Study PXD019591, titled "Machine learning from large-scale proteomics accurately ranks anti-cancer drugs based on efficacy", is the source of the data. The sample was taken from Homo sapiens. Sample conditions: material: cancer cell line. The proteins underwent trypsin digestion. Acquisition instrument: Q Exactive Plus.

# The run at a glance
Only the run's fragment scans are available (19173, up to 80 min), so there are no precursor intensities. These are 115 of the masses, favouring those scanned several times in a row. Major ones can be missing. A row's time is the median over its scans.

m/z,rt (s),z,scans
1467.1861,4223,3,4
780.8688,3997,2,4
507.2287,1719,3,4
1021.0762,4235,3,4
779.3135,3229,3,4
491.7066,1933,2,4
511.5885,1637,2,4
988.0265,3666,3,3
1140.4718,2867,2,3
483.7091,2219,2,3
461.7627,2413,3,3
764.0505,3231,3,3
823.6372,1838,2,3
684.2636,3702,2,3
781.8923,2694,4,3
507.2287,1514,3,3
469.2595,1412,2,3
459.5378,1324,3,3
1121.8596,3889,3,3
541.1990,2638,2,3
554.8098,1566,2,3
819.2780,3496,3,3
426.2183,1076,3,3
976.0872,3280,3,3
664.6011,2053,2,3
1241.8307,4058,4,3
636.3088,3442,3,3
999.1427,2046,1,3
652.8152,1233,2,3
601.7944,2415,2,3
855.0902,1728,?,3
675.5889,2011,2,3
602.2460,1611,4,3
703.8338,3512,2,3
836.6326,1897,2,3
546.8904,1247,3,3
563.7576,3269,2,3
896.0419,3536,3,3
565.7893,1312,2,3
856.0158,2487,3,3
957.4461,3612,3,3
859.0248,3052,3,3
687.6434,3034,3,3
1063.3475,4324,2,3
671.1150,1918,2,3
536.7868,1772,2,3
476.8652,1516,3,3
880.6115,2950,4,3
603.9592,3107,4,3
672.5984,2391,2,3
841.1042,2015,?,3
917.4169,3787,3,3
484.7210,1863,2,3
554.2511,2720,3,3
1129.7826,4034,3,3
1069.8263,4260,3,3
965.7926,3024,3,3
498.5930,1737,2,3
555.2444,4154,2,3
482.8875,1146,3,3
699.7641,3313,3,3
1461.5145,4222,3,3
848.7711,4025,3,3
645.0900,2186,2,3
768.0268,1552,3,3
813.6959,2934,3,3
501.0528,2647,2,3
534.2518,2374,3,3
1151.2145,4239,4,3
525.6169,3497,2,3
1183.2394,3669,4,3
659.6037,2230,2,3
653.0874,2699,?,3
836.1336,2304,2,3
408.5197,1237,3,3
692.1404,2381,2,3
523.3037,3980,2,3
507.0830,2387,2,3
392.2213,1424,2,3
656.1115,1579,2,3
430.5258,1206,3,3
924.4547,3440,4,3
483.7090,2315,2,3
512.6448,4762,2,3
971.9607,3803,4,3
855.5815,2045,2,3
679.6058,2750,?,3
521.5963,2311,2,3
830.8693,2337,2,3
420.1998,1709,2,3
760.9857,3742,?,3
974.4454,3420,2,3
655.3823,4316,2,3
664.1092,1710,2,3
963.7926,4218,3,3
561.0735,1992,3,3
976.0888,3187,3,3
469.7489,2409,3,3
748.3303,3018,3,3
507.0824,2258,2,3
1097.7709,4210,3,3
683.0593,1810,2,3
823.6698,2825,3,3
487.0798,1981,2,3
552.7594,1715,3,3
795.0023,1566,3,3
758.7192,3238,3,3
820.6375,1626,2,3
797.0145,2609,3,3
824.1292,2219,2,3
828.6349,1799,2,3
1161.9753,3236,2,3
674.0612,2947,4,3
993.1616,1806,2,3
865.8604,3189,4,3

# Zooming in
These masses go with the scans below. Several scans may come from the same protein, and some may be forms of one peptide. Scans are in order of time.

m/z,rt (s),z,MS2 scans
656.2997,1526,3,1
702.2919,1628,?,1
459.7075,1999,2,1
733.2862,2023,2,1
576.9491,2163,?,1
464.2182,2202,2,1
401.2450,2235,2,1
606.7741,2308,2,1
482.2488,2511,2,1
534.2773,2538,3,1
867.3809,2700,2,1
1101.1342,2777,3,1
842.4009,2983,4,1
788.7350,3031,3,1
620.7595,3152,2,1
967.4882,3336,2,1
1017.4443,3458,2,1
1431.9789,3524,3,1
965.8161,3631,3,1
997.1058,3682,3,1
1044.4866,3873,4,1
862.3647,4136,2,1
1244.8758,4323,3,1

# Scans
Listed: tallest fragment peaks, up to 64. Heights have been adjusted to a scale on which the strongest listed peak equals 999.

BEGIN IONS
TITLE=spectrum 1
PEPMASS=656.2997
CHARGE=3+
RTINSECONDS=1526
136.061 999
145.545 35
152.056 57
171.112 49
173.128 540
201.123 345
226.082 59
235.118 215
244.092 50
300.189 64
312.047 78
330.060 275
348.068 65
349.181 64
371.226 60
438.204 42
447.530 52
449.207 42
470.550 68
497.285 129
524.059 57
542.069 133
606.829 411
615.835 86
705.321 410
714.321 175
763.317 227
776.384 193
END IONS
Fragment assignments: y3 +SSR at 349.18; y7 at 776.38; y14++ at 763.32; b2 +SL at 201.12; b3 +V at 300.19; b4 +A at 371.23; y14-H3PO4++ at 714.32; a2 at 173.13
ID: SLVAAPHSSSSS(+79.97)PSKDSSR, probability 40%; alternatively SLVAAPHS(+79.97)SSSSPSKDSSR, probability 10%; alternatively SLVAAPHSSS(+79.97)SSPSKDSSR, probability 10%; alternatively SLVAAPHSS(+79.97)SSSPSKDSSR, probability 10%; alternatively something else, probability 30%
Localization is not certain.
From: GTPase-activating protein and VPS9 domain-containing protein 1 (GAPVD1, Q14C86), if the peptide is right

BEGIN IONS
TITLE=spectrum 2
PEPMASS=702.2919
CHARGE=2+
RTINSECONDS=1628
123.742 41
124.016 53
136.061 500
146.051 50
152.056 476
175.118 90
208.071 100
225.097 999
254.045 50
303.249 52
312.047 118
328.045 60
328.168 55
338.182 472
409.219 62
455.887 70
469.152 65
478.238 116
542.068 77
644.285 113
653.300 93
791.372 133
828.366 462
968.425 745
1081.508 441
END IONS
Fragment assignments: y1 +R at 175.12; y5 at 644.29; y7 +PS at 828.37; b2 +SH at 225.10; b3 +I at 338.18; b4 +A at 409.22; y9-H3PO4 at 968.43; y10-H3PO4 at 1081.51; b5-H3PO4 at 478.24; prec-H3PO4++ at 653.30
ID: SHIAS(+79.97)PSPC(+57.02)PDR, probability 99%
From: Centriole and centriolar satellite protein OFD1 (OFD1, O75665)

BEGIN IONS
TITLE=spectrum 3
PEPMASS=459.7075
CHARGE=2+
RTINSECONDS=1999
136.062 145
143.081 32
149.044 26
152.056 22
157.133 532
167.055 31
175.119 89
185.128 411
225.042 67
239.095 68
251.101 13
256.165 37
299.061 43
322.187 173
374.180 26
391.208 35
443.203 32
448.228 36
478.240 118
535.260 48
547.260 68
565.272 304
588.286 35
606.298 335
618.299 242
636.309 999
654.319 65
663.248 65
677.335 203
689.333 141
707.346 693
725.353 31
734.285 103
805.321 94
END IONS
Fragment assignments: y1 +R at 175.12; y2 +F at 322.19; y5 +SSS(+79.97) at 663.25; y6 +A at 734.29; y7 +A at 805.32; b2 +IA at 185.13; b3 +A at 256.17; y3-H3PO4 at 391.21; y4-H3PO4 at 478.24; y5-H3PO4 at 565.27; y6-H3PO4 at 636.31; y7-H3PO4 at 707.35; a2 at 157.13; AA internal at 143.08
ID: IAASSS(+79.97)FR, probability 60%; alternatively IAASS(+79.97)SFR, probability 25%; alternatively IAAS(+79.97)SSFR, probability 10%
Localization is not certain.
From: Endophilin-A2 (SH3GL1, Q99961)

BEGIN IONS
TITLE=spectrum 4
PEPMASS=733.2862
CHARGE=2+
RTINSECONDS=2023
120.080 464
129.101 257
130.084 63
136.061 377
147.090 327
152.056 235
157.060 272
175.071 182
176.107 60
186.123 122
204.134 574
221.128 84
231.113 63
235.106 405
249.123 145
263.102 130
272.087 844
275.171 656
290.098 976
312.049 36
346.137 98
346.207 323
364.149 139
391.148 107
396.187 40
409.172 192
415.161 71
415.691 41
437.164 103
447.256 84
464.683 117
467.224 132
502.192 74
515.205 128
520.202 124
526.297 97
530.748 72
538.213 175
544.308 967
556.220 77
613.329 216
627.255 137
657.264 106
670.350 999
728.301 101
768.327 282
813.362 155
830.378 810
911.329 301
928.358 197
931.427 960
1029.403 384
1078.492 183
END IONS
Fragment assignments: y2 +GK at 204.13; y3 +A at 275.17; y4 +A at 346.21; y5 +T at 447.26; y6 +P at 544.31; y8 +GS(+79.97) at 768.33; y9 +C(+57.02) at 928.36; y9++ at 464.68; y10 +T at 1029.40; y10++ at 515.21; b2 +SS at 175.07; b3 +D at 290.10; b4 +F at 437.16; b5 +T at 538.21; y1-H2O at 129.10; y1-NH3 at 130.08; y2-H2O at 186.12; y6-H2O at 526.30; y7-H3PO4 at 613.33; y8-H3PO4 at 670.35; y9-H3PO4 at 830.38; y9-NH3 at 911.33; y9-H3PO4++ at 415.69; y10-H3PO4 at 931.43; y11-H3PO4 at 1078.49; b2-H2O at 157.06; b3-H2O at 272.09; b5-H2O at 520.20; a4 at 409.17; FT-CO internal at 221.13; FT-H2O internal at 231.11; DF-CO internal at 235.11; FT internal at 249.12; DF internal at 263.10; DFT-H2O internal at 346.14; DFT internal at 364.15; Imm-F at 120.08
ID: SSDFTC(+57.02)GS(+79.97)PTAAGK, probability 99%
From: Calpastatin (CAST, P20810)

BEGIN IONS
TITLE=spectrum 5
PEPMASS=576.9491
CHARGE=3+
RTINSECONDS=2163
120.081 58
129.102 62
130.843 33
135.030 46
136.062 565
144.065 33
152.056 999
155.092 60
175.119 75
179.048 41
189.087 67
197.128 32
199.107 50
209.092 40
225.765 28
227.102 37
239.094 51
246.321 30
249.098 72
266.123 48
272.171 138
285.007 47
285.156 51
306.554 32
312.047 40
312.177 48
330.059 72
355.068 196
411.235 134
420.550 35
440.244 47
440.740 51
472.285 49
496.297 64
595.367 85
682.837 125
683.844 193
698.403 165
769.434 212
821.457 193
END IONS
Fragment assignments: y1 +R at 175.12; y2 +H at 312.18; y4 +AI at 496.30; y5 +V at 595.37; y7 +PE at 821.46; y7++ at 411.24; a2 at 189.09
ID: DTGKT(+79.97)PVEPEVAIHR, probability 85%; alternatively DT(+79.97)GKTPVEPEVAIHR, probability 5%
Localization is not certain.
From: Small ribosomal subunit protein uS10 (RPS20, P60866)

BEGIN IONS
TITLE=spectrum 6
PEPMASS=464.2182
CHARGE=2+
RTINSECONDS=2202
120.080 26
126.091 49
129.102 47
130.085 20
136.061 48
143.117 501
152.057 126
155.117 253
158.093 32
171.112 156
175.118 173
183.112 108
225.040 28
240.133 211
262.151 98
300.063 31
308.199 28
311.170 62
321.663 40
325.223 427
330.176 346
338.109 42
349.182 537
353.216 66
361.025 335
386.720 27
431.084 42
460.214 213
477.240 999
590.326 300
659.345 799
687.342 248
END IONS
Fragment assignments: y1 +R at 175.12; y2 +S at 262.15; y3 +S at 349.18; y4 +Q at 477.24; y5 +L at 590.33; b2 +GL at 171.11; b3 +S(+79.97) at 338.11; y1-NH3 at 158.09; y4-NH3 at 460.21; y6-H3PO4 at 659.35; y6-H3PO4++ at 330.18; y7-H3PO4++ at 386.72; b3-H3PO4 at 240.13; b4-H3PO4 at 353.22; a2 at 143.12
ID: GLS(+79.97)LQSSR, probability 99%
From: Fasciculation and elongation protein zeta-1 (FEZ1, Q99689)

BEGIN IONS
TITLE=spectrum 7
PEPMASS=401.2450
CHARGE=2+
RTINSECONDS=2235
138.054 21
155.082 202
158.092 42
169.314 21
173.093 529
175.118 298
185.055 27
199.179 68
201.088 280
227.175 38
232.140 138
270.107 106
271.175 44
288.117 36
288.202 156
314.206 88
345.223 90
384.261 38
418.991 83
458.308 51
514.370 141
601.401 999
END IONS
Fragment assignments: y1 +R at 175.12; y2 +I at 288.20; y4 +II at 514.37; y5 +S at 601.40; b2 +AE at 201.09; b3 +S at 288.12; y1-NH3 at 158.09; y2-NH3 at 271.18; y3-NH3 at 384.26; b3-H2O at 270.11; a2 at 173.09; II-CO internal at 199.18; II internal at 227.18; SII internal at 314.21
ID: AESIIIR, probability 50%; alternatively AESLLLR, probability 50%
The sequence fits with Ile and with Leu.
From: Forkhead box protein D1 (FOXD1, Q16676) (or a close relative)

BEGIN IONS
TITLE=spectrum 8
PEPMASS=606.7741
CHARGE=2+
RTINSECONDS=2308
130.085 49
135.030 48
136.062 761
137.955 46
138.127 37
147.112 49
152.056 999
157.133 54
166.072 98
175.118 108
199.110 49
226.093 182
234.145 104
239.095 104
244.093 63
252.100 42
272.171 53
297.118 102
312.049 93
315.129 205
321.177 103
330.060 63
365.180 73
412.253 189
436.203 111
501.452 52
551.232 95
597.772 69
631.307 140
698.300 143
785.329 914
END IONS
Fragment assignments: y1 +K at 147.11; y2 +S at 234.15; y3 +S at 321.18; y4 +D at 436.20; y5 +D at 551.23; y6 +F at 698.30; y7 +S at 785.33; b2 +QD at 244.09; b3 +A at 315.13; y1-NH3 at 130.09; b3-H2O at 297.12; prec-H2O++ at 597.77
ID: QDAISFDDSSK, probability 99%
From: Stonin-2 (STON2, Q8WXE9)

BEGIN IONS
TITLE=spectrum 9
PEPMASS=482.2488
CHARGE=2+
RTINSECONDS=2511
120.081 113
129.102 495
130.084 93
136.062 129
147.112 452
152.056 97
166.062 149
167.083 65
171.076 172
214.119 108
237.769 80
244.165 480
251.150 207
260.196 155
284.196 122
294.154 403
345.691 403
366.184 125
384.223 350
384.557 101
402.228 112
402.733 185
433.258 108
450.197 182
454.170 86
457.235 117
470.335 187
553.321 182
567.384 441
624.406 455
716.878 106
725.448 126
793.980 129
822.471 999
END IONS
Fragment assignments: y1 +K at 147.11; y2 +I at 260.20; y4 +PL at 470.34; y5 +P at 567.38; y5++ at 284.20; y6 +G at 624.41; y7 +T at 725.45; y1-H2O at 129.10; y1-NH3 at 130.08; prec-H3PO4++ at 433.26
ID: AS(+79.97)TGPPLIK, probability 99%
From: Pleckstrin homology domain-containing family A member 2 (PLEKHA2, Q9HB19)

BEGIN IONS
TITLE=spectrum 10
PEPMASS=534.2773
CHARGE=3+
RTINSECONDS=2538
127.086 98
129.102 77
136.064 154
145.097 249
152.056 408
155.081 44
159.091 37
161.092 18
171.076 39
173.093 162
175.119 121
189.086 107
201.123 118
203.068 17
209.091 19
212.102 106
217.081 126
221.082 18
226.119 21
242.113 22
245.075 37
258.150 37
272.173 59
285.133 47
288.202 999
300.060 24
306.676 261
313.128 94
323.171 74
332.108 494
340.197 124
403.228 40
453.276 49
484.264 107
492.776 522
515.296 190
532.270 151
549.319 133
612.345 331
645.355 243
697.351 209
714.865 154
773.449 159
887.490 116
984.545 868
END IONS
Fragment assignments: y1 +R at 175.12; y2 +L at 288.20; y3 +D at 403.23; y4 +E at 532.27; y5 +I at 645.36; y6 +K at 773.45; y7 +N at 887.49; y8 +P at 984.55; y8++ at 492.78; y9++ +I at 549.32; y12++ +SED at 714.87; b2 +AT at 173.09; y8-NH3++ at 484.26; b2-H2O at 155.08; b3-H2O at 242.11; a2 at 145.10; TS-CO internal at 161.09; TS-H2O internal at 171.08; TS internal at 189.09; PN internal at 212.10; SE internal at 217.08; ED internal at 245.08; SED internal at 332.11; PNK internal at 340.20; PNKIED internal at 697.35
ID: ATSEDIPNKIEDLR, probability 99%
From: GTPase-activating protein and VPS9 domain-containing protein 1 (GAPVD1, Q14C86)

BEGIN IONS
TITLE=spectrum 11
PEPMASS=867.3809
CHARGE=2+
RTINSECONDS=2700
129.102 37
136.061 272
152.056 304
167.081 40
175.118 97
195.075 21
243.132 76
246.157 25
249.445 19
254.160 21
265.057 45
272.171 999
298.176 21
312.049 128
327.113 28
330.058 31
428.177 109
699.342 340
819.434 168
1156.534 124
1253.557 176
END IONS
Fragment assignments: y1 +R at 175.12; y2 +P at 272.17; y6 at 699.34; y10 at 1156.53; b2 +LE at 243.13; y2-H2O at 254.16; PS(+79.97) internal at 265.06; SLP internal at 298.18; PQSD internal at 428.18
ID: LEAPS(+79.97)PC(+57.02)SLPQSDPR, probability 90%
From: Transcription factor SOX-15 (SOX15, O60248)

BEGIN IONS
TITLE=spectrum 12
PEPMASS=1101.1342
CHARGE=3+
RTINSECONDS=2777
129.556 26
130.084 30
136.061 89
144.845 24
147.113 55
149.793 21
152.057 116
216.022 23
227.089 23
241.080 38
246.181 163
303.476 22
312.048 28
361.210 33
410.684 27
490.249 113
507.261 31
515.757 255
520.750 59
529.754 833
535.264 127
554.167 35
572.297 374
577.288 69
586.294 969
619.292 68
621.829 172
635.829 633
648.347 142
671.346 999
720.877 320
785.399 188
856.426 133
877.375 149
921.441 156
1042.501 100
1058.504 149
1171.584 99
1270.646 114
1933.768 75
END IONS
Fragment assignments: y1 +K at 147.11; y2 +V at 246.18; y11 at 1270.65; y11++ at 635.83; b4 at 554.17; y1-NH3 at 130.08
ID: ADT(+79.97)WDAKTLMEC(+57.02)C(+57.02)RPDHGYTHDSRAVK as its M+1 isotope, probability 50%; alternatively T(+79.97)PC(+57.02)YHYFHC(+57.02)HC(+57.02)LARYIQHMEQELK, probability 15%; alternatively ADTWDAKT(+79.97)LMEC(+57.02)C(+57.02)RPDHGYTHDSRAVK as its M+1 isotope, probability 5%; alternatively something else, probability 30%
From: E3 ubiquitin-protein ligase TRIP12 (TRIP12, Q14669), if the peptide is right

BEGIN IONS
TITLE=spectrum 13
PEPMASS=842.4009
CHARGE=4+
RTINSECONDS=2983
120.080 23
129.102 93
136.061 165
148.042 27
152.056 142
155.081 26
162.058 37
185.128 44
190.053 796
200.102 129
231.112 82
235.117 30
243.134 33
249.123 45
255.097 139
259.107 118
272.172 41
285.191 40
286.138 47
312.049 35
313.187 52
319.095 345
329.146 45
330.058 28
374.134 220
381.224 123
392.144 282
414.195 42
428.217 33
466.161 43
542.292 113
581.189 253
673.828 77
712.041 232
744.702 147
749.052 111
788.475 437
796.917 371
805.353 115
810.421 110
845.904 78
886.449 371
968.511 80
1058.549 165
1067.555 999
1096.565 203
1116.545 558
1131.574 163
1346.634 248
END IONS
Fragment assignments: y3 +PHK at 381.22; y7 at 886.45; y17++ at 845.90; y22++ at 1116.55; y22+++ at 744.70; b1 +(+42.01)-M(+15.99) at 190.05; b2 +E at 319.10; b3 +F at 466.16; b4 +D at 581.19; y1-H2O at 129.10; y7-H3PO4 at 788.48; y17-H3PO4++ at 796.92; y20-H3PO4++ at 968.51; y22-H3PO4++ at 1067.56; b2-CH4SO at 255.10; a1 at 162.06; PG internal at 155.08; AL internal at 185.13; GAA internal at 200.10; PH internal at 235.12; LE internal at 243.13; DLG internal at 286.14; LGAA internal at 313.19; EFD-H2O internal at 374.13; EFD internal at 392.14; PTSQ internal at 414.20; PTSQK internal at 542.29; Imm-F at 120.08
ID: (+42.01)-M(+15.99)EFDLGAALEPTSQKPGVGAGHGGDPKLS(+79.97)PHK, probability 90%
From: Immortalization up-regulated protein (IMUP, Q9GZP8)

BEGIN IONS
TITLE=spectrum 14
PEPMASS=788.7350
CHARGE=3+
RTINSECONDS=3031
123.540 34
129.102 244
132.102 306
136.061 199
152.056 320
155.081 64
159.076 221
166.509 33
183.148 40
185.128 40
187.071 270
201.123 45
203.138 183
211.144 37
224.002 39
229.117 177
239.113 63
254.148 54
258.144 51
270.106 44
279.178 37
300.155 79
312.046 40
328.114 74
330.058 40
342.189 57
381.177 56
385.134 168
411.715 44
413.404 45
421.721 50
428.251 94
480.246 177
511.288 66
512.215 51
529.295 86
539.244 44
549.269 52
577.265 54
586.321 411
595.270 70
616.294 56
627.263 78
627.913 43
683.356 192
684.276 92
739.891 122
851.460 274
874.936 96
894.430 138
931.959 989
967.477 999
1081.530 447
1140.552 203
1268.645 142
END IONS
Fragment assignments: y1 +L at 132.10; y2 +A at 203.14; b2 +KE at 258.14; b4 +GI at 428.25; b5 +T at 529.30; b6 +G at 586.32; b7++ +P at 342.19; b9 +PA at 851.46; b12 +DSS at 1140.55; b13 +K at 1268.65; b14++ +P at 683.36; b15++ +I at 739.89; b19++ at 931.96; b20++ +A at 967.48; b22++ +ID at 1081.53; y2-H2O at 185.13; y3-H2O at 300.16; b5-H2O at 511.29; GP internal at 155.08; TG internal at 159.08; PI-CO internal at 183.15; EG internal at 187.07; ID-CO internal at 201.12; PI internal at 211.14; ID internal at 229.12; GPD internal at 270.11; PDD internal at 328.11; PPAD internal at 381.18; GPDD internal at 385.13; PIGPD internal at 480.25; PIGPDD internal at 595.27; PDDAID internal at 627.26
ID: KEGITGPPADSSKPIGPDDAIDAL, probability 99%
From: Calpastatin (CAST, P20810)

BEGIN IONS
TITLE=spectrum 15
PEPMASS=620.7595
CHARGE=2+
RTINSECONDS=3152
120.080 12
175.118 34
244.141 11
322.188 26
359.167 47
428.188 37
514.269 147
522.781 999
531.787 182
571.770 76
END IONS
Fragment assignments: y1 +R at 175.12; y2 +F at 322.19; b2 +RS at 244.14; b3 +D at 359.17; b4-H3PO4 at 428.19; prec-H3PO4++ at 571.77; Imm-F at 120.08
ID: RSDS(+79.97)LLS(+79.97)FR, probability 99%
From: Cdc42 effector protein 1 (CDC42EP1, Q00587)

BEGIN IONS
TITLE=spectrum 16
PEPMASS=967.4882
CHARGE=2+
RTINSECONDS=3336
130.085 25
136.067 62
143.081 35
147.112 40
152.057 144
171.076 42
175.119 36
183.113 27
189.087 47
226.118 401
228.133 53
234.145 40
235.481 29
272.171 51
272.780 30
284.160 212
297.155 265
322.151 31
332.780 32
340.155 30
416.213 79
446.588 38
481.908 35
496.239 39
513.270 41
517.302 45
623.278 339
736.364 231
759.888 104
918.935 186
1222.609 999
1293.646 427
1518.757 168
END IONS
Fragment assignments: y1 +K at 147.11; y2 +S at 234.15; y6 at 623.28; y7 +L at 736.36; y11 at 1222.61; y12 +A at 1293.65; y14 +PQ at 1518.76; y14++ at 759.89; b2 +ST at 189.09; b4 +LN at 416.21; b5 +P at 513.27; y1-NH3 at 130.09; b2-H2O at 171.08; b3-H2O at 284.16; b5-NH3 at 496.24; PQ internal at 226.12; LN internal at 228.13; PQA internal at 297.16
ID: STLNPQAPEFILGC(+57.02)TASK, probability 99%
From: Ubiquitin carboxyl-terminal hydrolase 10 (USP10, Q14694)

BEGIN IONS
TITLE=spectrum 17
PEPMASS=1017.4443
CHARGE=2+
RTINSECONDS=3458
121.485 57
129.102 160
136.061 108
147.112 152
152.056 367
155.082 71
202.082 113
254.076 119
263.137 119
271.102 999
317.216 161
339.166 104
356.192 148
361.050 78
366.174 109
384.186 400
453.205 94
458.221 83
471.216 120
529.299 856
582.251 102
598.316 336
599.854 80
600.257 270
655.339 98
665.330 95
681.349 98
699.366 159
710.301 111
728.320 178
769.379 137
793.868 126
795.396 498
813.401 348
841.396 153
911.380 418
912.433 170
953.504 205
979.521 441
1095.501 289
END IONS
Fragment assignments: y1 +K at 147.11; y3 +AV at 317.22; y5 +PD at 529.30; y8 +NTS(+79.97) at 911.38; y10 +AI at 1095.50; b2 +SN at 202.08; y1-H2O at 129.10; y6-H3PO4 at 598.32; y7-H3PO4 at 699.37; y8-H3PO4 at 813.40; b3-H3PO4 at 271.10; b4-H3PO4 at 384.19; b5-H3PO4 at 471.22; b6-H3PO4 at 600.26; b7-H3PO4 at 728.32; b8-H3PO4 at 841.40; b9-H3PO4 at 912.43; LSEQ internal at 458.22
ID: SNS(+79.97)LSEQLAINTS(+79.97)PDAVK, probability 60%; alternatively SNSLS(+79.97)EQLAINTS(+79.97)PDAVK, probability 25%; alternatively S(+79.97)NSLSEQLAINTS(+79.97)PDAVK, probability 15%
Localization is not certain.
From: FK506-binding protein 15 (FKBP15, Q5T1M5)

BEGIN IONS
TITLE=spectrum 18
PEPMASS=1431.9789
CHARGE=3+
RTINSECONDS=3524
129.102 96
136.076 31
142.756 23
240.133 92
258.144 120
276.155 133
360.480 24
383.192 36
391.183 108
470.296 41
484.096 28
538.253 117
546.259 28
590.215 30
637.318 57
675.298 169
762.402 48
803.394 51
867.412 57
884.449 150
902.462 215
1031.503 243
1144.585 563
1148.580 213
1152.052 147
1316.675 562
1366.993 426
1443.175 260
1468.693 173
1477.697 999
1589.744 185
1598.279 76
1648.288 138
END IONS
Fragment assignments: y2 +EK at 276.16; y3 +D at 391.18; y4 +F at 538.25; y5 +V at 637.32; y7 +TE at 867.41; y10 +PLA at 1148.58; y12 +PA at 1316.68; y22++ at 1152.05; y1-H2O at 129.10; y2-H2O at 258.14; y28-H3PO4++ at 1477.70; y31-H3PO4++ at 1648.29; b4-H3PO4 at 383.19; b5-H3PO4 at 546.26; b6-H3PO4 at 675.30; b7-H3PO4 at 803.39; b8-H3PO4 at 902.46; b9-H3PO4 at 1031.50; b10-H3PO4 at 1144.59; KVEL internal at 470.30; Imm-Y at 136.08
ID: LS(+79.97)AEYEKVELPS(+79.97)EEQVSGSQGPSEEKPAPLATEVFDEK, probability 50%; alternatively LS(+79.97)AEYEKVELPSEEQVSGSQGPS(+79.97)EEKPAPLATEVFDEK, probability 15%; alternatively LS(+79.97)AEYEKVELPSEEQVSGS(+79.97)QGPSEEKPAPLATEVFDEK, probability 15%; alternatively LS(+79.97)AEYEKVELPSEEQVS(+79.97)GSQGPSEEKPAPLATEVFDEK, probability 15%
Localization is not certain.
From: A-kinase anchor protein 12 (AKAP12, Q02952)

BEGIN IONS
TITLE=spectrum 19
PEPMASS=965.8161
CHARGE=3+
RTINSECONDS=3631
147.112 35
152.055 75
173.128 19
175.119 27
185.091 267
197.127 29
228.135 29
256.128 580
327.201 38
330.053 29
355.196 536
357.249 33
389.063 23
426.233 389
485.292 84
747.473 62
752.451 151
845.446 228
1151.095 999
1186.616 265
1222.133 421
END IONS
Fragment assignments: y1 +R at 175.12; y4 +PGR at 485.29; y7 +PGL at 752.45; b2 +(+42.01)-AA at 185.09; b3 +A at 256.13; b4 +V at 355.20; b5 +A at 426.23; y25-H3PO4++ at 1151.10; y26-H3PO4++ at 1186.62; y27-H3PO4++ at 1222.13; a3 at 228.14; a4 at 327.20; VP internal at 197.13
ID: (+42.01)-AAAVAAPLAAGGEEAAATTSVPGS(+79.97)PGLPGRR, probability 70%; alternatively (+42.01)-AAAVAAPLAAGGEEAAATTS(+79.97)VPGSPGLPGRR, probability 10%; alternatively something else, probability 20%
Localization is not certain.
From: Leucine-rich repeat and calponin homology domain-containing protein 4 (LRCH4, O75427), if the peptide is right

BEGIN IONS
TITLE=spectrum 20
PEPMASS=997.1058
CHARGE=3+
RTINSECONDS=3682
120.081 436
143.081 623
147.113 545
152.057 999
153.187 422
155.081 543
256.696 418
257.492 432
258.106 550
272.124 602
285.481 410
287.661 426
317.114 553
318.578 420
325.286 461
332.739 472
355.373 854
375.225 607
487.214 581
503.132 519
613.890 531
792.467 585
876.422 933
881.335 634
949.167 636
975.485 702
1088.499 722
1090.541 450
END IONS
Fragment assignments: no ion series assigned
ID: unidentified

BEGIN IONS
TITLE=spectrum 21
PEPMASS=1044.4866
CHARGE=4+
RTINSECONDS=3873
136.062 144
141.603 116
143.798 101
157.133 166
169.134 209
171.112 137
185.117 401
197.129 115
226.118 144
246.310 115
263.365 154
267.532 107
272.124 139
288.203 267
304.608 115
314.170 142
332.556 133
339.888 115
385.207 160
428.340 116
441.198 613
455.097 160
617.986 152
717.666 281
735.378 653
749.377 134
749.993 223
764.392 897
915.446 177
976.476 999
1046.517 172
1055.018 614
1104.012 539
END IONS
Fragment assignments: y2 +LR at 288.20; y6 at 764.39; y8 +PD at 976.48; y19+++ at 749.99; b3 +LAE at 314.17; b4 +A at 385.21; y20-H3PO4++ at 1104.01; a2 at 157.13; AEA internal at 272.12; PVED internal at 441.20
ID: LAEAPSPAPTPSPTPVEDLGPQTSTS(+79.97)PGRLS(+79.97)PDFAEELR, probability 25%; alternatively LAEAPSPAPTPSPTPVEDLGPQTS(+79.97)TSPGRLS(+79.97)PDFAEELR, probability 5%; alternatively something else, probability 70%
Localization is not certain.
From: a variant or close relative of Protein scribble homolog (SCRIB, Q14160), if the peptide is right

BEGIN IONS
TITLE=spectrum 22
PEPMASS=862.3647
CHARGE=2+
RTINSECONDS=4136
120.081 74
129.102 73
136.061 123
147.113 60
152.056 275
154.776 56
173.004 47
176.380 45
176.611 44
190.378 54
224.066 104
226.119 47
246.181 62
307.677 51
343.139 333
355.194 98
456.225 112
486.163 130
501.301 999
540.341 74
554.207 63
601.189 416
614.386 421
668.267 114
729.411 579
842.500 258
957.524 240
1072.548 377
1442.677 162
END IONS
Fragment assignments: y1 +K at 147.11; y2 +V at 246.18; y5 +PSA at 501.30; y6 +L at 614.39; y7 +D at 729.41; y8 +I at 842.50; y9 +D at 957.52; y10 +D at 1072.55; y1-H2O at 129.10; Imm-F at 120.08
ID: LS(+79.97)S(+79.97)GFDDIDLPSAVK, probability 99%
From: Plakophilin-3 (PKP3, Q9Y446)

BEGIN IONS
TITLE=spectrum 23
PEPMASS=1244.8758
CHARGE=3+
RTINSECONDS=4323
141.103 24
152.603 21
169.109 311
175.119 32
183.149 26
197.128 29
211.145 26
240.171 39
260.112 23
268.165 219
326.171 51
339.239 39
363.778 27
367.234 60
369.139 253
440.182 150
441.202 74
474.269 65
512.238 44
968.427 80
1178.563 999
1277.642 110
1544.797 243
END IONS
Fragment assignments: y1 +R at 175.12; y4 +AVE at 474.27; y7++ +EYD at 441.20; y8 +S at 968.43; y10 +PL at 1178.56; y11 +V at 1277.64; y14 +PAV at 1544.80; b3 +(-17.03)-QEQ at 369.14; b4 +A at 440.18; PL-CO internal at 183.15; PV internal at 197.13; PL internal at 211.15; APV internal at 268.17; PVE internal at 326.17; VPAV internal at 367.23; PVEDA internal at 512.24
ID: (-17.03)-QEQAPVEDAGPTGANEDDS(+79.97)DVPAVVPLSEYDAVER, probability 60%; alternatively (-17.03)-QEQAPVEDAGPT(+79.97)GANEDDSDVPAVVPLSEYDAVER, probability 30%
Localization is not certain.
From: A-kinase anchor protein 12 (AKAP12, Q02952)

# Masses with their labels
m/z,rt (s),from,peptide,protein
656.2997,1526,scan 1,SLVAAPHSSSSS(+79.97)PSKDSSR (only a guess),"GAPVD1, if the peptide is right"
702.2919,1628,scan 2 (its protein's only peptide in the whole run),SHIAS(+79.97)PSPC(+57.02)PDR,OFD1 (rests on one peptide)
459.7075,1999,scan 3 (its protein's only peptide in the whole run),IAASSS(+79.97)FR (site uncertain),SH3GL1 (rests on one peptide)
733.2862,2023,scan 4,SSDFTC(+57.02)GS(+79.97)PTAAGK,CAST
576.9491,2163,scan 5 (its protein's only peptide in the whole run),DTGKT(+79.97)PVEPEVAIHR (site uncertain),RPS20 (rests on one peptide)
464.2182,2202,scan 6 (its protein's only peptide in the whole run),GLS(+79.97)LQSSR,FEZ1 (rests on one peptide)
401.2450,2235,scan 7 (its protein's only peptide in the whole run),AESIIIR (I or L uncertain),FOXD1 (or a close relative) (rests on one peptide)
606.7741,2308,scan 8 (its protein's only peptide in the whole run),QDAISFDDSSK,STON2 (rests on one peptide)
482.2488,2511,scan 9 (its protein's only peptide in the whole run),AS(+79.97)TGPPLIK,PLEKHA2 (rests on one peptide)
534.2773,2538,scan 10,ATSEDIPNKIEDLR,GAPVD1
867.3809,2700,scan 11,LEAPS(+79.97)PC(+57.02)SLPQSDPR,SOX15
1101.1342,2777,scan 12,ADT(+79.97)WDAKTLMEC(+57.02)C(+57.02)RPDHGYTHDSRAVK as its M+1 isotope (only a guess),"TRIP12, if the peptide is right"
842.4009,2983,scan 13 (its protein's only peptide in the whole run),(+42.01)-M(+15.99)EFDLGAALEPTSQKPGVGAGHGGDPKLS(+79.97)PHK,IMUP (rests on one peptide)
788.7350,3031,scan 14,KEGITGPPADSSKPIGPDDAIDAL,CAST
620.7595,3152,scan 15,RSDS(+79.97)LLS(+79.97)FR,CDC42EP1
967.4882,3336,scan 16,STLNPQAPEFILGC(+57.02)TASK,USP10
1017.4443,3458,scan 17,SNS(+79.97)LSEQLAINTS(+79.97)PDAVK (site uncertain),FKBP15
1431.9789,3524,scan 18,LS(+79.97)AEYEKVELPS(+79.97)EEQVSGSQGPSEEKPAPLATEVFDEK (site uncertain),AKAP12
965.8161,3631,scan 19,(+42.01)-AAAVAAPLAAGGEEAAATTSVPGS(+79.97)PGLPGRR (uncertain),"LRCH4, if the peptide is right"
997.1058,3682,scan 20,unknown,-
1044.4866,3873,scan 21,LAEAPSPAPTPSPTPVEDLGPQTSTS(+79.97)PGRLS(+79.97)PDFAEELR (only a guess),"a variant or close relative of SCRIB, if the peptide is right"
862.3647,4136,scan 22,LS(+79.97)S(+79.97)GFDDIDLPSAVK,PKP3
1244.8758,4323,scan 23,(-17.03)-QEQAPVEDAGPTGANEDDS(+79.97)DVPAVVPLSEYDAVER (site uncertain),AKAP12

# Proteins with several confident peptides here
- Scans 4 and 14: 2 peptides of Calpastatin (CAST, P20810). These scans cover residues 212-249 of its 708 residues.
- Scans 18 and 23: 2 peptides of A-kinase anchor protein 12 (AKAP12, Q02952). These scans cover residues 370-407 and 823-857 of its 1782 residues.